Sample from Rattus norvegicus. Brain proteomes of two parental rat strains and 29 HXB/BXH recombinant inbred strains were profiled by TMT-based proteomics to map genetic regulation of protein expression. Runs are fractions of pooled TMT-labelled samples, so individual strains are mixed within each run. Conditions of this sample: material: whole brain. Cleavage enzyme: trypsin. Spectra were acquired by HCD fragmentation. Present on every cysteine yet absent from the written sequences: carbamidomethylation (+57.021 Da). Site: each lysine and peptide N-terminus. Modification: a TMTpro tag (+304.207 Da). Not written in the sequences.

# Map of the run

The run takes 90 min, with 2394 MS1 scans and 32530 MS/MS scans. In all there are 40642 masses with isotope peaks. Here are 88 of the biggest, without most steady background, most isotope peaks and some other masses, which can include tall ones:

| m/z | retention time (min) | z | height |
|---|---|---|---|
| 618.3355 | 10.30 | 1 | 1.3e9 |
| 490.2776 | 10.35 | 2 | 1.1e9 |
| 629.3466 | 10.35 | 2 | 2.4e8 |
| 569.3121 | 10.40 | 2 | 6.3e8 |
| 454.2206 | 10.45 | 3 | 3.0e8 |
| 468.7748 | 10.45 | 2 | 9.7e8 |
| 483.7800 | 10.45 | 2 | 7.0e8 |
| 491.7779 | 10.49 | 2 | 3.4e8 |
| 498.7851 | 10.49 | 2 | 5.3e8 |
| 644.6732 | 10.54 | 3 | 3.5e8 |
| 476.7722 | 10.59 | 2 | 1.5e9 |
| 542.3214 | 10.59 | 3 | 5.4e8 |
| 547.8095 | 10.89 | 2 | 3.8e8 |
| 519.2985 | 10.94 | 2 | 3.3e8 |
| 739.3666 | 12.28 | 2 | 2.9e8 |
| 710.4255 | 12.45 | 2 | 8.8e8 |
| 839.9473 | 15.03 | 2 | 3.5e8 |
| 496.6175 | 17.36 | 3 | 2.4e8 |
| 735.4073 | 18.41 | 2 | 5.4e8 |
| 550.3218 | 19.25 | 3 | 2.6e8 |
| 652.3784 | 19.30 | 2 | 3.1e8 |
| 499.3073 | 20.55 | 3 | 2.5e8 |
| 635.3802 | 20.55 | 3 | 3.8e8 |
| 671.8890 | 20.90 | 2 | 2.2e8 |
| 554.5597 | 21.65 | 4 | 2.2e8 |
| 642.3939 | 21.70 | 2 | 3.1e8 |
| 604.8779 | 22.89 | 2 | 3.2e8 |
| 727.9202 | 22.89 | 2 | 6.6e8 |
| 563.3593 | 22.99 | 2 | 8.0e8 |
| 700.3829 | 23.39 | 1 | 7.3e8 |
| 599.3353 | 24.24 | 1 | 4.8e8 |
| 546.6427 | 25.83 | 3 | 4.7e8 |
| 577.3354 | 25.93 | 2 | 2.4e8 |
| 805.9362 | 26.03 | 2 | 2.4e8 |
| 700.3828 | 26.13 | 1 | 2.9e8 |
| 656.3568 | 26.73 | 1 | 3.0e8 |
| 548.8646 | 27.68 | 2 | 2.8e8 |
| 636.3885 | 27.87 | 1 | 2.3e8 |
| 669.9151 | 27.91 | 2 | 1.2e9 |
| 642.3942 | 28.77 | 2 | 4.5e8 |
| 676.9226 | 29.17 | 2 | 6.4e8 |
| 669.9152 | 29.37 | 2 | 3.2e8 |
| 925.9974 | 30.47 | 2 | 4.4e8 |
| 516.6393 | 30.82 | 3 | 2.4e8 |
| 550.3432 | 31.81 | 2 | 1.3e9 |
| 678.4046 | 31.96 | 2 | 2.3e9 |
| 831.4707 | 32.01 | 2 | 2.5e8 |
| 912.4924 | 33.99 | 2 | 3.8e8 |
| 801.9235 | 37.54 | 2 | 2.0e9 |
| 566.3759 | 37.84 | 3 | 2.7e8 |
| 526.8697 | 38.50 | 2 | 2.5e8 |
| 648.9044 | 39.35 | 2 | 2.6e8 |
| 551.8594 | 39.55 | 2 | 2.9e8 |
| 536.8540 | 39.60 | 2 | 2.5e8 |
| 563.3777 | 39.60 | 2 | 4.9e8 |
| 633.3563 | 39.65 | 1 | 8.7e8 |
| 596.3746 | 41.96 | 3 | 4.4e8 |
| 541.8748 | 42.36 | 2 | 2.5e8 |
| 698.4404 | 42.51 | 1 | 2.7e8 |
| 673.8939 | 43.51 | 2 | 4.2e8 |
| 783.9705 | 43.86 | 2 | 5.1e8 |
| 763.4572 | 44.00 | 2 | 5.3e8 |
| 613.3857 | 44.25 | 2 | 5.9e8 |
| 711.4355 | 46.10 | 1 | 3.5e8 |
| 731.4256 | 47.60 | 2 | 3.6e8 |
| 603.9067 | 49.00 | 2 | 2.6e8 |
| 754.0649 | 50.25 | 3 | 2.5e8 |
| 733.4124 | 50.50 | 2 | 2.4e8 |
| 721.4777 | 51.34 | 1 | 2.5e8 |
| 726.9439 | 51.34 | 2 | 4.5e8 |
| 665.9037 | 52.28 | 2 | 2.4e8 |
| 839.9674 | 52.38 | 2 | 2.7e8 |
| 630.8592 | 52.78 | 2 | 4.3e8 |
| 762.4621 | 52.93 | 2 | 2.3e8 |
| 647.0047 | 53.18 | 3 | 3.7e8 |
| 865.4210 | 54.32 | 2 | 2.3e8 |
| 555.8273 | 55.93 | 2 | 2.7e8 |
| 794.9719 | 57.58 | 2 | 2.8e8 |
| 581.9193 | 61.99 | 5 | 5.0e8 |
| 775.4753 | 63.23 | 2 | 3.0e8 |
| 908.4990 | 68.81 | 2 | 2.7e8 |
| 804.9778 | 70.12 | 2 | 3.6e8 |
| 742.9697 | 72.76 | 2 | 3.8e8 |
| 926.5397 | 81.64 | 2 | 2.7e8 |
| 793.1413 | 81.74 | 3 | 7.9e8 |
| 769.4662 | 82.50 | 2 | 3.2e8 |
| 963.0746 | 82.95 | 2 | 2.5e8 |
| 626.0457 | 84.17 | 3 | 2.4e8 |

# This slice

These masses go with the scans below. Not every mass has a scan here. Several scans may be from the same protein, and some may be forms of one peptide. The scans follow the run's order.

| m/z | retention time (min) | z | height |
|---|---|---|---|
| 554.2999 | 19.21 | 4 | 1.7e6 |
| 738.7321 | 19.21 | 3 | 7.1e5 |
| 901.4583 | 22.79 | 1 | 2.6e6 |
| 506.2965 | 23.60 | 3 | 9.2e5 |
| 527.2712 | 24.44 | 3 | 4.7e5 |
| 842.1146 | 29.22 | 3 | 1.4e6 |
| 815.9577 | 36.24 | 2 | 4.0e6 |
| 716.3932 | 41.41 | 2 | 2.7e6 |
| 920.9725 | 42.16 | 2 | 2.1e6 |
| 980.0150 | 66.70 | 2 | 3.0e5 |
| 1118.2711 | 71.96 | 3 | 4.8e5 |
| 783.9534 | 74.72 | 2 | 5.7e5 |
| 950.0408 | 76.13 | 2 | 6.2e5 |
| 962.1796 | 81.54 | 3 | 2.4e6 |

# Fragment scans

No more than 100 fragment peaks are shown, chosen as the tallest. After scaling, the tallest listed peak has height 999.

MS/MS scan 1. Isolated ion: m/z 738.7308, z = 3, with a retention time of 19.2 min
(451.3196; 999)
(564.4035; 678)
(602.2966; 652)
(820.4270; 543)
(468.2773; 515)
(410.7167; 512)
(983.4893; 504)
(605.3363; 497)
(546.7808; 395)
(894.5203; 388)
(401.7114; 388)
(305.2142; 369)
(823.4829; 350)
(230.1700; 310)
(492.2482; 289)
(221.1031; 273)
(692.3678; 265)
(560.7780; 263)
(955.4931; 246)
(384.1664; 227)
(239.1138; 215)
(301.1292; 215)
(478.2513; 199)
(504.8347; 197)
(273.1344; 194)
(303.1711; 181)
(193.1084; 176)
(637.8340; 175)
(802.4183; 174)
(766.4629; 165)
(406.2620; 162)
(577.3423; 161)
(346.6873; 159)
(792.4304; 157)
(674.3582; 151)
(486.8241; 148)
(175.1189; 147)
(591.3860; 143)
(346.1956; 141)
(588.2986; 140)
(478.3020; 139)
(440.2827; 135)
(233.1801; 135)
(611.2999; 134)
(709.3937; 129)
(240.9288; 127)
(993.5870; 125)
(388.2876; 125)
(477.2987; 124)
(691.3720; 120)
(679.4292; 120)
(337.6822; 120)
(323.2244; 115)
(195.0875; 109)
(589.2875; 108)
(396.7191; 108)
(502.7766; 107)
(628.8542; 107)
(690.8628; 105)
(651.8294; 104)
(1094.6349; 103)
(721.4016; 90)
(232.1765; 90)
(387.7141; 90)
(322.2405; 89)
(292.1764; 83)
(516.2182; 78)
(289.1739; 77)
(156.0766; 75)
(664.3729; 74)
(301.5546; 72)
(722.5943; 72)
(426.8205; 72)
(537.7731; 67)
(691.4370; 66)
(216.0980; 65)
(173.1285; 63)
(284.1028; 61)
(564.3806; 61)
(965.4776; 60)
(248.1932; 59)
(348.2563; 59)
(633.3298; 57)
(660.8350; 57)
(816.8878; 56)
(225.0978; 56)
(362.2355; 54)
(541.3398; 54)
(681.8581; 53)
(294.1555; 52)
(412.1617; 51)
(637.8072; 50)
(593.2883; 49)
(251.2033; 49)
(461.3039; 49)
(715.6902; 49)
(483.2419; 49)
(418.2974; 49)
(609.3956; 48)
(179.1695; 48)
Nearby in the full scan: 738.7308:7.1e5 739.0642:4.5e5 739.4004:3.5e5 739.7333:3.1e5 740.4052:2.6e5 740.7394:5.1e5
Interpreted peaks: internal SQ 216.0980, internal HT-H2O 221.1031, internal HS 225.0978, internal HT 239.1138, internal YH-CO 273.1344, internal YH 301.1292, b2++ 303.1711, tag ion 305.2142, b3-H2O++ 337.6822, b3++ 346.6873, b4-H2O++ 401.7114, b4++ 410.7167, a1 440.2827, y1 451.3196, b1 468.2773, b5-H2O++ 483.2419, b5++ 492.2482, internal HSQY 516.2182, b6++ 560.7780, y2 564.4035, a2 577.3423, b7-H2O++ 602.2966, b2 605.3363, b7++ 611.2999, b8-H2O++ 651.8294, b8++ 660.8350, a3 664.3729, b3-H2O 674.3582, y3 679.4292, b3 692.3678, y4 766.4629, a4 792.4304, b4-H2O 802.4183, b12-H2O++ 816.8878, b4 820.4270, y5 823.4829, y6 894.5203, a5 955.4931, b5-H2O 965.4776, b5 983.4893, y7 993.5870, y8 1094.6349
Ranked matches: {"YHSQYHTVAGSDIK": 0.99}
From: Phosphatidylinositol 4-kinase alpha (Pi4ka, O08662)

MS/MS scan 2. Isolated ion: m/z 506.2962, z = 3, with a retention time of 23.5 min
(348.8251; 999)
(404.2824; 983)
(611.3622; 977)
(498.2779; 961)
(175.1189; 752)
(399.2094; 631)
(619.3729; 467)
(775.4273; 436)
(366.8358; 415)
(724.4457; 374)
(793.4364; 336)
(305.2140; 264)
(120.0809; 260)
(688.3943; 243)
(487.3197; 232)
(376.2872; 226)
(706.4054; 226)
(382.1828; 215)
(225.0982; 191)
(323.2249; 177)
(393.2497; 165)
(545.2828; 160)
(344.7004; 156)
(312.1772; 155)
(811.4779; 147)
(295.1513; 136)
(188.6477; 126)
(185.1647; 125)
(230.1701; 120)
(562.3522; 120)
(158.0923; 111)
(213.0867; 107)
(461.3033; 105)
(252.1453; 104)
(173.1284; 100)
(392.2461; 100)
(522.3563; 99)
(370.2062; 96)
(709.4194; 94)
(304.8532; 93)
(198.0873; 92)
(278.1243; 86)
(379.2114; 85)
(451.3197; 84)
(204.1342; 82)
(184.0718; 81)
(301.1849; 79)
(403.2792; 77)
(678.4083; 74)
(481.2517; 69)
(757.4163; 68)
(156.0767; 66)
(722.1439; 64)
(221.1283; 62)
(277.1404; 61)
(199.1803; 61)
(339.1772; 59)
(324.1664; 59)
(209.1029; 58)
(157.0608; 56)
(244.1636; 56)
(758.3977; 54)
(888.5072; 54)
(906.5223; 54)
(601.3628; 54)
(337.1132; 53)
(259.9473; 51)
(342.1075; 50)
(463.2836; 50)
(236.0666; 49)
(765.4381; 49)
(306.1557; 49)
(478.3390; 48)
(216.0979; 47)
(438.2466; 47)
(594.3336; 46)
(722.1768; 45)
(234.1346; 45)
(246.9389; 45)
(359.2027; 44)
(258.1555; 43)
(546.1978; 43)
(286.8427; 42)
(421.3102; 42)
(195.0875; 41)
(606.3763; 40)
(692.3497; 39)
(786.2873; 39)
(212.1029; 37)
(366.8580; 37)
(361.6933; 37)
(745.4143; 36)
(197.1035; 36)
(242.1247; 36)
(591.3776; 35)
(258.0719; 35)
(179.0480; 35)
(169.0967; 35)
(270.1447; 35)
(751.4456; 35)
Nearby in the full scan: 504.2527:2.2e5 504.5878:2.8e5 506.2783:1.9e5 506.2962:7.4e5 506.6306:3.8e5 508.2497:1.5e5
Interpreted peaks: y1-NH3 158.0923, y1 175.1189, internal SH-CO 197.1035, internal TN-H2O 198.0873, internal TN 216.0979, internal SH 225.0982, y2-NH3 295.1513, tag ion 305.2140, internal VSH-H2O 306.1557, y2 312.1772, internal VSH 324.1664, a1 376.2872, y3-NH3 382.1828, y3 399.2094, b1 404.2824, y4-NH3 481.2517, b2-H2O 487.3197, y4 498.2779, a3 591.3776, y5-NH3 594.3336, b3-H2O 601.3628, y5 611.3622, b3 619.3729, a4 678.4083, b4-H2O 688.3943, b4 706.4054, y6 724.4457, a5 765.4381, b5-H2O 775.4273, b5 793.4364, y7 811.4779, b6-H2O 888.5072, b6 906.5223
Ranked matches: {"VTNSSIIVSHR": 0.99}
From: F-box only protein 6 (Fbxo6, Q923V4)

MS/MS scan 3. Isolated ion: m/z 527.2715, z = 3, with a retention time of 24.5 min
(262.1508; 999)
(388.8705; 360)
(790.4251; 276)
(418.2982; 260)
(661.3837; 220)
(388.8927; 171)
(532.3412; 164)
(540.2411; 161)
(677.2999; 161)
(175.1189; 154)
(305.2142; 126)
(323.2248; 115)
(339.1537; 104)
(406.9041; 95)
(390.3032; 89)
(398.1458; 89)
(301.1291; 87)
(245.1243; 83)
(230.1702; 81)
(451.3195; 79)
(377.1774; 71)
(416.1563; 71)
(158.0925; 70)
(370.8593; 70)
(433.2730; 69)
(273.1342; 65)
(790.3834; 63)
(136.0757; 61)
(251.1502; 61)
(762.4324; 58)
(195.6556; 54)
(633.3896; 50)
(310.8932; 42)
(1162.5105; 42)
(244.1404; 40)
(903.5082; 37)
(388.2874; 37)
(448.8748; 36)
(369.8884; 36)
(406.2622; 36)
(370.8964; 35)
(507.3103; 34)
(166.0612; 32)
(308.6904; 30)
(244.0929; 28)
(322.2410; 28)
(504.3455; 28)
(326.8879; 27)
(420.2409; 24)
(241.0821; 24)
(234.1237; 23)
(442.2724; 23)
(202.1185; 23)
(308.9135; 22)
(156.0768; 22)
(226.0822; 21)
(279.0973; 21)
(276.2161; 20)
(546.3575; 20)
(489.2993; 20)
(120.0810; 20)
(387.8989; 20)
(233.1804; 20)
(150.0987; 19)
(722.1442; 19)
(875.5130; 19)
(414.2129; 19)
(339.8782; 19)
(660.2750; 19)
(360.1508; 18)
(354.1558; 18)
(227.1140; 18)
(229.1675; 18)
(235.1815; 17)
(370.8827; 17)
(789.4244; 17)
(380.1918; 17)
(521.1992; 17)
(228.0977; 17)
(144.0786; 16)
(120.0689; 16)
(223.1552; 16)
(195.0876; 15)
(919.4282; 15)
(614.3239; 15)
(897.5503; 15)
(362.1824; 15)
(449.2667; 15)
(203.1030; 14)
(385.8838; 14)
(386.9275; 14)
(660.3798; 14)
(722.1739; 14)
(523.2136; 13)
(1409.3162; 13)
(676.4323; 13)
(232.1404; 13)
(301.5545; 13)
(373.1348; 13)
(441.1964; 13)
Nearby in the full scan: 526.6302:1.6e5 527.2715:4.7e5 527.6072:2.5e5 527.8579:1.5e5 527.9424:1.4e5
Interpreted peaks: imm Y 136.0757, y1-NH3 158.0925, y1 175.1189, internal IH-CO 223.1552, internal NE-H2O 226.0822, internal NE 244.0929, y2-H2O 244.1404, y2-NH3 245.1243, internal IH 251.1502, y2 262.1508, internal HY-CO 273.1342, internal YD 279.0973, internal HY 301.1291, tag ion 305.2142, y5++ 339.1537, y3-NH3 360.1508, internal EIH-H2O 362.1824, internal NEE 373.1348, y3 377.1774, internal EIH 380.1918, a1 390.3032, internal IHY 414.2129, internal HYD 416.1563, b1 418.2982, a2 504.3455, y4-NH3 523.2136, b2 532.3412, y4 540.2411, a3 633.3896, y5-NH3 660.2750, b3 661.3837, y5 677.2999, a4 762.4324, y6 790.3834, b4 790.4251, a5 875.5130, b5 903.5082, y7 919.4282, y9 1162.5105
Ranked matches: {"INEEIHYDSR": 0.99}
From: Biorientation of chromosomes in cell division 1-like 1 (Bod1l1, M0RC54)

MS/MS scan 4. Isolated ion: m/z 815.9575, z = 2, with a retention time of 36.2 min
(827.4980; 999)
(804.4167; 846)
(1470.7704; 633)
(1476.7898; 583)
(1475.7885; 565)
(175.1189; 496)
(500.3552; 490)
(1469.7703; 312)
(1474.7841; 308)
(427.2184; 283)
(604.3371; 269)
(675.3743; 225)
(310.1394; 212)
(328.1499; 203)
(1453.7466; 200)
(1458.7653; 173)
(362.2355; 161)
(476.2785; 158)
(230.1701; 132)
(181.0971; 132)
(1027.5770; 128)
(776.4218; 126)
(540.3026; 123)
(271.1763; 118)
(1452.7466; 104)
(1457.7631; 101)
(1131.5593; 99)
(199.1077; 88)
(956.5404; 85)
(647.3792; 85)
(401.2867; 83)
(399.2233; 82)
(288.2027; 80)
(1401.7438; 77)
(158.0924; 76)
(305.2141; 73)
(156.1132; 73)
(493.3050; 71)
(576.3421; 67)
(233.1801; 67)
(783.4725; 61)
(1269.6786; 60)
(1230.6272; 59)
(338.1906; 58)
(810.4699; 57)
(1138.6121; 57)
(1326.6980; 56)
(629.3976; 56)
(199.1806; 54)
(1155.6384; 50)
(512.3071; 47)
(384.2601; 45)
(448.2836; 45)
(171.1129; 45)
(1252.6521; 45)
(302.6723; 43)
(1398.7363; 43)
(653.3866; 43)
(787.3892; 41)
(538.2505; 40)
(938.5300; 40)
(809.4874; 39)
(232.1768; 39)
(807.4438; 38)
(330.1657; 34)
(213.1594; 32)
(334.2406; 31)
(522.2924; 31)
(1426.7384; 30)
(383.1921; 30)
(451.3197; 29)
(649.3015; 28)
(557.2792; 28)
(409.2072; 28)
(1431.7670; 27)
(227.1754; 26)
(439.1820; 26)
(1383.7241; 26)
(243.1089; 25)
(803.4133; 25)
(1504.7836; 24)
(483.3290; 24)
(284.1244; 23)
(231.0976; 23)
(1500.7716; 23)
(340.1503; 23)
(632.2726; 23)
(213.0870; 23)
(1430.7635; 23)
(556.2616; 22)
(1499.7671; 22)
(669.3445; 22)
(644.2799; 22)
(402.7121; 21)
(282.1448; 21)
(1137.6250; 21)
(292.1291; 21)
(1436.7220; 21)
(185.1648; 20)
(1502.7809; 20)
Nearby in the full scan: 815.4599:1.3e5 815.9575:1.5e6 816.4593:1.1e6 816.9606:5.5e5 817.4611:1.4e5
Interpreted peaks: y1-NH3 158.0924, internal PT-CO 171.1129, y1 175.1189, internal PT-H2O 181.0971, internal VI-CO 185.1648, internal PT 199.1077, internal II-CO 199.1806, internal TE-H2O 213.0870, internal VI 213.1594, internal II 227.1754, internal TE 231.0976, internal NQ 243.1089, y2-NH3 271.1763, y2 288.2027, tag ion 305.2141, internal EPT-H2O 310.1394, internal EPT 328.1499, internal TEV 330.1657, a1 334.2406, b1 362.2355, y3-NH3 384.2601, y3 401.2867, internal PTEV 427.2184, a2 448.2836, b2 476.2785, y4-NH3 483.3290, y4 500.3552, internal PTEVI 540.3026, a3 576.3421, b3 604.3371, y5 629.3976, a4 647.3792, internal PTEVII 653.3866, b4 675.3743, a5 776.4218, b5-NH3 787.3892, b5 804.4167, p-NH3++ 807.4438, y7-H2O 809.4874, y7-NH3 810.4699, y7 827.4980, y8-H2O 938.5300, y8 956.5404, y9 1027.5770, b8 1131.5593, y10-H2O 1137.6250, y10-NH3 1138.6121, y10 1155.6384, b9 1230.6272, y11-NH3 1252.6521, y11 1269.6786
Ranked matches: {"GNQAEPTEVIIR": 0.99}
From: Ankyrin 3 (Ank3, A0ABK0M8U1)

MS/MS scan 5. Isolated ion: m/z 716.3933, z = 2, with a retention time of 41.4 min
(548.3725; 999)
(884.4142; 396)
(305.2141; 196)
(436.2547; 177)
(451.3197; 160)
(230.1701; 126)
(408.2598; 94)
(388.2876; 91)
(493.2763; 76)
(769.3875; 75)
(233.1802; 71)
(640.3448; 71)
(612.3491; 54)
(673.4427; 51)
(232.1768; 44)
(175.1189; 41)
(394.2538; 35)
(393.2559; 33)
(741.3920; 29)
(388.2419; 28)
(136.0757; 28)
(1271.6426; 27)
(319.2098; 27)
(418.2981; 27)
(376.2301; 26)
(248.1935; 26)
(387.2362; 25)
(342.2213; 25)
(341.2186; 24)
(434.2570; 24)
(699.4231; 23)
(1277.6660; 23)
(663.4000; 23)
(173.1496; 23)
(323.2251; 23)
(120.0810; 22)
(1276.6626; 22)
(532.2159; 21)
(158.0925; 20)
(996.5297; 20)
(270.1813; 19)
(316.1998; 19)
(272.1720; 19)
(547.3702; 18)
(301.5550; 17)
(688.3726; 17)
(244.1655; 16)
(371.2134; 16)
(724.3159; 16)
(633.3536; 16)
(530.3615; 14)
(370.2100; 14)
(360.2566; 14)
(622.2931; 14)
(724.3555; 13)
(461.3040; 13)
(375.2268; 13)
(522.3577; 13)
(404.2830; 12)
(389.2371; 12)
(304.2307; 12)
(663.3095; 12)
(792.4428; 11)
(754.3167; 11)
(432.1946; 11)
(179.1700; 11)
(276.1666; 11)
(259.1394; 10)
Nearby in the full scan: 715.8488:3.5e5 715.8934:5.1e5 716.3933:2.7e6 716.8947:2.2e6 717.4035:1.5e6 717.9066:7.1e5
Interpreted peaks: imm F 120.0810, tag ion 305.2141, a1 408.2598, b1 436.2547, y1 451.3197, b2 493.2763, y2-H2O 530.3615, y2 548.3725, a3 612.3491, b3 640.3448, y3 663.4000, a4 741.3920, b4 769.3875, y4 792.4428, b5 884.4142, y6 996.5297
Ranked matches: {"MGFEDPK": 0.99}
From: Adenylate cyclase type 5 (Adcy5, Q04400)

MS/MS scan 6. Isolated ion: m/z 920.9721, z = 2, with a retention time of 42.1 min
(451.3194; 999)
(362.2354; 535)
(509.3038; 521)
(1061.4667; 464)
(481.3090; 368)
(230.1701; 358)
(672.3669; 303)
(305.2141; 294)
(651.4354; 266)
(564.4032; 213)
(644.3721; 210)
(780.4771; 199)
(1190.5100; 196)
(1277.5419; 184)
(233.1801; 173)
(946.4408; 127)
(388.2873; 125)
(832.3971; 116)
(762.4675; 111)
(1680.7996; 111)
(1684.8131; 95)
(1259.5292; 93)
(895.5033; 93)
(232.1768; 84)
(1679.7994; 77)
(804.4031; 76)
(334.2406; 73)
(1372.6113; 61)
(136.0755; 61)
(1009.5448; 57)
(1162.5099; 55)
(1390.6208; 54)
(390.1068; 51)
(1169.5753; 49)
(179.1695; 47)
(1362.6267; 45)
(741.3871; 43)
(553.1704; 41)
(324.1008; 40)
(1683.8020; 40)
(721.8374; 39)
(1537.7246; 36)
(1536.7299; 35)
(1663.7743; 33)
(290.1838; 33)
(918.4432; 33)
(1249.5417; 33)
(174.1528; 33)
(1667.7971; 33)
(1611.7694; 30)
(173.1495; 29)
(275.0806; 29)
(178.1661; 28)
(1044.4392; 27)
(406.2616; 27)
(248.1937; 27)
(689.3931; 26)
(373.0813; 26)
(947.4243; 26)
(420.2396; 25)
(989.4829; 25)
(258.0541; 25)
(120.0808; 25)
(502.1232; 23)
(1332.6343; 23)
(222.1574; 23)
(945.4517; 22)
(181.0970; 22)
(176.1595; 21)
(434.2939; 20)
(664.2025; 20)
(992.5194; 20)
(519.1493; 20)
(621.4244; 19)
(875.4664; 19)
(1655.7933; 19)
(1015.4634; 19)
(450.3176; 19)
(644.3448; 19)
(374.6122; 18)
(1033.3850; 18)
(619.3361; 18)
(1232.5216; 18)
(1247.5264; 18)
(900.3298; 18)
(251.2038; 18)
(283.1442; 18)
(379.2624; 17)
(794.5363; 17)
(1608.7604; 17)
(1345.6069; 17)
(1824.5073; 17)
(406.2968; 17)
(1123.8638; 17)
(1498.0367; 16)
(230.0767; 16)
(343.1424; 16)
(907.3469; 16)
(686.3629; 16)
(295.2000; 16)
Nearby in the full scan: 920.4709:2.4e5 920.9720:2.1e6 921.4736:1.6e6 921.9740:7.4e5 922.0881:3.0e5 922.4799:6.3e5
Interpreted peaks: imm F 120.0808, imm Y 136.0755, internal ND 230.0767, internal CN 275.0806, tag ion 305.2141, internal YC 324.1008, a1 334.2406, b1 362.2354, internal CND 390.1068, y1-NH3 434.2939, y1 451.3194, a2 481.3090, b2 509.3038, internal CNDE 519.1493, internal YCND 553.1704, y2 564.4032, a3 644.3721, y3 651.4354, b3 672.3669, y4-H2O 762.4675, y4 780.4771, a4 804.4031, b4 832.3971, y5 895.5033, a5 918.4432, b5 946.4408, y6-NH3 992.5194, y6 1009.5448, b6-NH3 1044.4392, b6 1061.4667, a7 1162.5099, y7 1169.5753, b7 1190.5100, a8 1249.5417, b8-H2O 1259.5292, b8 1277.5419, y8 1332.6343, a9 1362.6267, b9-H2O 1372.6113, b9 1390.6208
Ranked matches: {"GFYCNDESIK": 0.99}
From: Phospholipid phosphatase 3 (Plpp3, P97544)

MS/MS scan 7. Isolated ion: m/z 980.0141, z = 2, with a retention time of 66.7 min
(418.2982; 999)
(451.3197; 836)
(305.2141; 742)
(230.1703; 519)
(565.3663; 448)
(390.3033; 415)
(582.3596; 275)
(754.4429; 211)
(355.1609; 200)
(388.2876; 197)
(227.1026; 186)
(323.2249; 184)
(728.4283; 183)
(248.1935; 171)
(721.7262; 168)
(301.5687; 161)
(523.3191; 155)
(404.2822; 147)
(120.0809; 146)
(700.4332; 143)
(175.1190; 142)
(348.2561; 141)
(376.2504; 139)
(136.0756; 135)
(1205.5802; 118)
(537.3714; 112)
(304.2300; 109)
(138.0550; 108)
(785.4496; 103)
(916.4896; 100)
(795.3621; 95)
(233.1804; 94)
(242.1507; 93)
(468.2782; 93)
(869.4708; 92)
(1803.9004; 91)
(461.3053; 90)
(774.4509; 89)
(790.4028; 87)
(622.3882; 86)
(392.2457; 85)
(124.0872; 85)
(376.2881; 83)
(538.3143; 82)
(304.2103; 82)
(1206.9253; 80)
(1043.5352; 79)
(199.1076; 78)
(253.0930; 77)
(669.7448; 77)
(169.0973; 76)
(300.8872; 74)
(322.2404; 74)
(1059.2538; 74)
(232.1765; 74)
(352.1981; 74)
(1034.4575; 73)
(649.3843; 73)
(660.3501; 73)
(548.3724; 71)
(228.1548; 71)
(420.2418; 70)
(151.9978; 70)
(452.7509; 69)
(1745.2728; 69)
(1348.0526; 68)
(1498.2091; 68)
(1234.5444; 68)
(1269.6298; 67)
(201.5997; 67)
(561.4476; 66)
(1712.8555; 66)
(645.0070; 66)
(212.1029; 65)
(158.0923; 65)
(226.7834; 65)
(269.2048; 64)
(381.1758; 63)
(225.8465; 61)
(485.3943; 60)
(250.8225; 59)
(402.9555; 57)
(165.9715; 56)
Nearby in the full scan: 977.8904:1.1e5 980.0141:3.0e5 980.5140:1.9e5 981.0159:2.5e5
Interpreted peaks: imm F 120.0809, imm Y 136.0756, tag ion 305.2141, a1 390.3033, b1 418.2982, y1 451.3197, a2 537.3714, b2 565.3663, y2 582.3596, a3 700.4332, b3 728.4283, y4 754.4429, b4 785.4496, y5 869.4708, b5 916.4896, y7 1043.5352, b8 1205.5802
Ranked matches: {"LFYGMSSDTAMK": 0.99}
From: GMP reductase 1 (Gmpr, Q9Z244)

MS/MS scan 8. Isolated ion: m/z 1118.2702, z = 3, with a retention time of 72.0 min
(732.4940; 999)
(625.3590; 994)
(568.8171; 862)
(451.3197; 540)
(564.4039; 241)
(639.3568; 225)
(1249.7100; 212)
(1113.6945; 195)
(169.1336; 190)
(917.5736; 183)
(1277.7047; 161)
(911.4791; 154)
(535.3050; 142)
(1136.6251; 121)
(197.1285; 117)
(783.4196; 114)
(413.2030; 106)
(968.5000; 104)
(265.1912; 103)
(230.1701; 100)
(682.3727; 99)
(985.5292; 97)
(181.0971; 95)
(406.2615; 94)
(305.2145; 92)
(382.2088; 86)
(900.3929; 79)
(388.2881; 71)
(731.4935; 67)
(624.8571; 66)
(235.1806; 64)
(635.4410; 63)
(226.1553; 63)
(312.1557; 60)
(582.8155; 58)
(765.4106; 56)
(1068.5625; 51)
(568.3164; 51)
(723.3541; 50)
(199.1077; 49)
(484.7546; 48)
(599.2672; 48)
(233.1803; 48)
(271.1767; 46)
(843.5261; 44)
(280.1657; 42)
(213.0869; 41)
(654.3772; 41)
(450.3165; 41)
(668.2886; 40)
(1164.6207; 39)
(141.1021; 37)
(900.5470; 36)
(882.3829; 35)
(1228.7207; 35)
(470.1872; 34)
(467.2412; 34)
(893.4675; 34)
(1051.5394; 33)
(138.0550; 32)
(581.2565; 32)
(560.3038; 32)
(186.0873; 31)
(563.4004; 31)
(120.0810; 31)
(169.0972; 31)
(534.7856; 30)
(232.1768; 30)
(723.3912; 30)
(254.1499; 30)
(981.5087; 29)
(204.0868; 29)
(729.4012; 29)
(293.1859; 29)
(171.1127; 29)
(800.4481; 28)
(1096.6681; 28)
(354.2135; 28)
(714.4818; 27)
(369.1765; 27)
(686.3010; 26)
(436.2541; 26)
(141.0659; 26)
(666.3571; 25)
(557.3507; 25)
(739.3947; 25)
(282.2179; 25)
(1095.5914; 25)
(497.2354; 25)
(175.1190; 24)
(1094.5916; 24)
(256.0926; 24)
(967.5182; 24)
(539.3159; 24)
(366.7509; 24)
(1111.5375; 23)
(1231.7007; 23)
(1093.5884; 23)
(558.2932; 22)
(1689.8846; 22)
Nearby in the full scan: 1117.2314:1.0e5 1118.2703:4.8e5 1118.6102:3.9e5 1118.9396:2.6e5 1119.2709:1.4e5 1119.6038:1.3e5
Interpreted peaks: imm F 120.0810, internal PVG 254.1499, tag ion 305.2145, internal VDP 312.1557, y4++ 366.7509, internal DPVG 369.1765, internal PVGQ 382.2088, b1 406.2615, y1 451.3197, b2 535.3050, y8++ 557.3507, y2 564.4039, y3 635.4410, a3 654.3772, b3 682.3727, y4-H2O 714.4818, y4 732.4940, b4-H2O 765.4106, b4 783.4196, y5-NH3 843.5261, b5-H2O 893.4675, y6-NH3 900.5470, b5 911.4791, y6 917.5736, b6 968.5000, b7-CH4SO 1051.5394, y8-NH3 1096.6681, y8 1113.6945, b8-CH4SO 1164.6207, y9 1228.7207, b9-CH4SO 1277.7047
Ranked matches: {"TEFTQGM(ox)ILPTVNGESVDPVGQPALK": 0.99}
From: Activator of 90 kDa heat shock protein ATPase homolog 1 (Ahsa1, M0R811)

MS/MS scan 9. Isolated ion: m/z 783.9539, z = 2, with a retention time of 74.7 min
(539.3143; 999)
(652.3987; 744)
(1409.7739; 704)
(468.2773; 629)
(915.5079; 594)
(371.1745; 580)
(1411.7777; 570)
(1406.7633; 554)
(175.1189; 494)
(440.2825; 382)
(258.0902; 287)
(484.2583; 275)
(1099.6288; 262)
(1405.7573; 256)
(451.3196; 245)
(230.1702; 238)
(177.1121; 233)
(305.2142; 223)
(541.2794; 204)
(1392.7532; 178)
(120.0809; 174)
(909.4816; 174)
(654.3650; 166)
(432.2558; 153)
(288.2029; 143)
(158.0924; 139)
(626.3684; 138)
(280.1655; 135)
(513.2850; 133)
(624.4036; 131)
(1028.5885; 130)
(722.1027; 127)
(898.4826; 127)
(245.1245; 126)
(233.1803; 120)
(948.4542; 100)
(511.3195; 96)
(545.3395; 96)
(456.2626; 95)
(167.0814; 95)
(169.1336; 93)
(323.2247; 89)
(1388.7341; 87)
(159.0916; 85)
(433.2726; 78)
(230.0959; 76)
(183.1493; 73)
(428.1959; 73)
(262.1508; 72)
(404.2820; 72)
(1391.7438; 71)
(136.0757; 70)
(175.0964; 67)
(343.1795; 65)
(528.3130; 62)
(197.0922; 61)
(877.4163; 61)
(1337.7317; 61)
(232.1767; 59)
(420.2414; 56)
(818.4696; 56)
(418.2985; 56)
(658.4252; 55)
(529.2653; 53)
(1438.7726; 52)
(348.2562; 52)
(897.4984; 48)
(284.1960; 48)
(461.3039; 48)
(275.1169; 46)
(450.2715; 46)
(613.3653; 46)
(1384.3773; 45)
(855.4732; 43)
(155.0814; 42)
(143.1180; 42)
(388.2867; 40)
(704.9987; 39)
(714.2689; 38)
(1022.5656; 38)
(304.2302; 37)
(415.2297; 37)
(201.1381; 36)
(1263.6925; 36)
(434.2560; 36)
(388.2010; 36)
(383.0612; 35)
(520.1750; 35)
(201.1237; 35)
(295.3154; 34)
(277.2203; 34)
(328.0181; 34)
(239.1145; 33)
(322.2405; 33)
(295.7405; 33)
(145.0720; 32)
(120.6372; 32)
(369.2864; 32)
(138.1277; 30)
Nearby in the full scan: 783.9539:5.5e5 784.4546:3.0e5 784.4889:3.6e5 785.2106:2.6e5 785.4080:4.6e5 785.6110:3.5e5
Interpreted peaks: imm Y 136.0757, y1-NH3 158.0924, y1 175.1189, internal IS 201.1237, internal PC-CO 230.0959, y2-NH3 245.1245, internal PC 258.0902, y2 262.1508, internal LIG 284.1960, tag ion 305.2142, internal IPC 371.1745, y4-NH3 415.2297, y4 432.2558, a1 440.2825, b1 468.2773, internal IPCL 484.2583, a2 511.3195, y5-NH3 528.3130, b2 539.3143, internal PCLIG 541.2794, y5 545.3395, a3 624.4036, b3 652.3987, internal PCLIGI 654.3650, y6 658.4252, y8-H2O 897.4984, y8-NH3 898.4826, b5 909.4816, y8 915.5079, b6 1022.5656, y9 1028.5885, y10 1099.6288
Ranked matches: {"YAIPCLIGISR": 0.99}
From: Phosphatidylinositol 4-kinase alpha (Pi4ka, O08662)

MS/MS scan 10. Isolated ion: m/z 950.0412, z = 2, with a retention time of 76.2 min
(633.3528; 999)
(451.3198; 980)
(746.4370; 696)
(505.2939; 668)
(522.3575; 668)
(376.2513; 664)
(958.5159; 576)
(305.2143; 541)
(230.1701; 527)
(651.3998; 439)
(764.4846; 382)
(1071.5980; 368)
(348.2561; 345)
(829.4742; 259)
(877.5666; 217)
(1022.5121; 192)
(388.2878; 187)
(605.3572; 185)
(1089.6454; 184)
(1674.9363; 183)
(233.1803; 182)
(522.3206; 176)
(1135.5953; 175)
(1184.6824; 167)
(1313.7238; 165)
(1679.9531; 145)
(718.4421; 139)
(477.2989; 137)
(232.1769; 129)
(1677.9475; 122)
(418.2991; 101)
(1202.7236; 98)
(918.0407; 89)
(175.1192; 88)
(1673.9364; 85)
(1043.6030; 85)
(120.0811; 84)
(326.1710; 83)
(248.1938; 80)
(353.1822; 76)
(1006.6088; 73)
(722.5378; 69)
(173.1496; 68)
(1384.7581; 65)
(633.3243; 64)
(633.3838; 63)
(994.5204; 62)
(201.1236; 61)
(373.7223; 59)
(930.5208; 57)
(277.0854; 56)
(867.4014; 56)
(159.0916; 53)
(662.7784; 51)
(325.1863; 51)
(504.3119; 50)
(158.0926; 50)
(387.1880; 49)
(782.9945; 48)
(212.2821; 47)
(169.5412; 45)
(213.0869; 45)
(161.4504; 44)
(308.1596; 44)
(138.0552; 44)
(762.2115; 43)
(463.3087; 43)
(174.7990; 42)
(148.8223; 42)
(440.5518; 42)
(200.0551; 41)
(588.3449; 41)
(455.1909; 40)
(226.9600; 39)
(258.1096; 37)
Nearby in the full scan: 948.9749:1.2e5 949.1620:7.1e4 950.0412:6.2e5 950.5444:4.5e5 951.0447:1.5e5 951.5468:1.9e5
Interpreted peaks: internal EQ 258.1096, internal M(ox)E 277.0854, tag ion 305.2143, a1 348.2561, b1 376.2513, y1 451.3198, a2 477.2989, b2 505.2939, y2 522.3575, a3 605.3572, b3 633.3528, y3-H2O 633.3838, y3 651.3998, a4 718.4421, b4 746.4370, y4 764.4846, b5-CH4SO 829.4742, y5 877.5666, p-CH4SO++ 918.0407, b6-CH4SO 958.5159, a6 994.5204, y6 1006.6088, b6 1022.5121, b7-CH4SO 1071.5980, y7-CH4SO 1089.6454, b7 1135.5953, b8-CH4SO 1184.6824, y8-CH4SO 1202.7236, b9-CH4SO 1313.7238, b10-CH4SO 1384.7581
Ranked matches: {"AEQLM(ox)EILEAK": 0.99}
From: Cytochrome P450, family 46, subfamily a, polypeptide 1 (Cyp46a1, A0ABK0LFA2)

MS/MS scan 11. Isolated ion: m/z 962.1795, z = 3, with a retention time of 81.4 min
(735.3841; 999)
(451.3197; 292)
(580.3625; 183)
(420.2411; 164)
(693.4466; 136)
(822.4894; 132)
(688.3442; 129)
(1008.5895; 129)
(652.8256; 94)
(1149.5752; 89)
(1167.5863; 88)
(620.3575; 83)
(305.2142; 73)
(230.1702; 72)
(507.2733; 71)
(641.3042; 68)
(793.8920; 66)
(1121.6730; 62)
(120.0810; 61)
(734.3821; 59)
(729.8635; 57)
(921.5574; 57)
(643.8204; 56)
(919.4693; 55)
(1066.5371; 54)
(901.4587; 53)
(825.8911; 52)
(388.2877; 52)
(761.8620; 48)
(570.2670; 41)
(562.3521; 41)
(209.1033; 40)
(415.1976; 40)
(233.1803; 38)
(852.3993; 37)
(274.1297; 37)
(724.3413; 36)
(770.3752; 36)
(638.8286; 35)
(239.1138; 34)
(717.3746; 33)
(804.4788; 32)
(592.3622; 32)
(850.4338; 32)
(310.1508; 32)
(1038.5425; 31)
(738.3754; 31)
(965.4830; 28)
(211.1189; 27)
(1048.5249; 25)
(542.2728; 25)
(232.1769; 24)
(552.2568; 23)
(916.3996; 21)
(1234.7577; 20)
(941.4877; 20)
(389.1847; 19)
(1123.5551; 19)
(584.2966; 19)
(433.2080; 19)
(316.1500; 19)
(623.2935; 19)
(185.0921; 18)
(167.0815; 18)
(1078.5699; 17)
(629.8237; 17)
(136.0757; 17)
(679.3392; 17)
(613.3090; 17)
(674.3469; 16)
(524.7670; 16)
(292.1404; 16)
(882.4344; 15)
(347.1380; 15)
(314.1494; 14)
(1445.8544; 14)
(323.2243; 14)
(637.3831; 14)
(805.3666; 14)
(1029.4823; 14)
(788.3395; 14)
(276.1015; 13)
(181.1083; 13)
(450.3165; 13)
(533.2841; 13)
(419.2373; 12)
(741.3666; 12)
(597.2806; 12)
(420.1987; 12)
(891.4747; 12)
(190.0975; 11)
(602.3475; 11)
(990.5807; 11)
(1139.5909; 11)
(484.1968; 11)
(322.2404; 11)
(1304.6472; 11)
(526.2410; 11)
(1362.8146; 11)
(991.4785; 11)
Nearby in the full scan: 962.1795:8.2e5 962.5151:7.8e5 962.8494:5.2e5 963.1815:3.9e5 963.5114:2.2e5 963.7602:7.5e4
Interpreted peaks: imm F 120.0810, internal PS-H2O 167.0815, internal HA-CO 181.1083, internal PS 185.0921, internal HA 209.1033, internal TH-CO 211.1189, internal TH 239.1138, internal M(ox)Q 276.1015, internal THA-H2O 292.1404, tag ion 305.2142, internal THA 310.1508, internal SLD 316.1500, internal AM(ox)Q 347.1380, internal M(ox)QL 389.1847, b1 420.2411, internal PSFT 433.2080, y1 451.3197, internal HAM(ox)Q 484.1968, b2 507.2733, y2-H2O 562.3521, internal PSFTH 570.2670, y2 580.3625, a3 592.3622, b3-H2O 602.3475, b3 620.3575, internal PSFTHA 641.3042, b9-H2O++ 643.8204, b9++ 652.8256, b10-H2O++ 679.3392, b10++ 688.3442, y3 693.4466, b4-H2O 717.3746, b4 735.3841, b11++ 761.8620, y4-H2O 804.4788, y4 822.4894, b12++ 825.8911, b13++ 882.4344, a6 891.4747, b6-H2O 901.4587, b6 919.4693, y5 921.5574, y6-H2O 990.5807, y6 1008.5895, a7 1038.5425, b7-H2O 1048.5249, b7 1066.5371, y7 1121.6730, a8 1139.5909, b8-H2O 1149.5752, b8 1167.5863, y8 1234.7577, b9 1304.6472, y9 1362.8146, y10-CH4SO 1445.8544
Ranked matches: {"DSLDPSFTHAM(ox)QLLSVEIEK": 0.99}
From: KH domain-containing, RNA-binding, signal transduction-associated protein 1 (Khdrbs1, Q91V33)

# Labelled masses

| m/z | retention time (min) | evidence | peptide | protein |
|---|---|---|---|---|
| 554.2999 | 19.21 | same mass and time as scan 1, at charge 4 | YHSQYHTVAGSDIK | Pi4ka |
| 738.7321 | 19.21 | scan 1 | YHSQYHTVAGSDIK | Pi4ka |
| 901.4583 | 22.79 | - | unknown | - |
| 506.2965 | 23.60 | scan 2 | VTNSSIIVSHR | Fbxo6 |
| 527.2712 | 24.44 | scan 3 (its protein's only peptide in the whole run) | INEEIHYDSR | Bod1l1 (rests on one peptide) |
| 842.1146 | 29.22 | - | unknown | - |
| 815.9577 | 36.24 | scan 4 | GNQAEPTEVIIR | Ank3 |
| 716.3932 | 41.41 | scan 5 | MGFEDPK | Adcy5 |
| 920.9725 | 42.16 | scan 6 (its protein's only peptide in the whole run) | GFYCNDESIK | Plpp3 (rests on one peptide) |
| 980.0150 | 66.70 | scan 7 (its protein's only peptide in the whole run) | LFYGMSSDTAMK | Gmpr (rests on one peptide) |
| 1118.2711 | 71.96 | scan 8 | TEFTQGM(ox)ILPTVNGESVDPVGQPALK | Ahsa1 |
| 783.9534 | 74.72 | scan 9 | YAIPCLIGISR | Pi4ka |
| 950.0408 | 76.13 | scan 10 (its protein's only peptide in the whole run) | AEQLM(ox)EILEAK | Cyp46a1 (rests on one peptide) |
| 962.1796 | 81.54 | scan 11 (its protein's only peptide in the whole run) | DSLDPSFTHAM(ox)QLLSVEIEK | Khdrbs1 (rests on one peptide) |

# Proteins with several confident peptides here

- Scans 1 and 9: 2 peptides of Phosphatidylinositol 4-kinase alpha (Pi4ka, O08662). These scans cover residues 176-186 and 518-531 of its 2096 residues.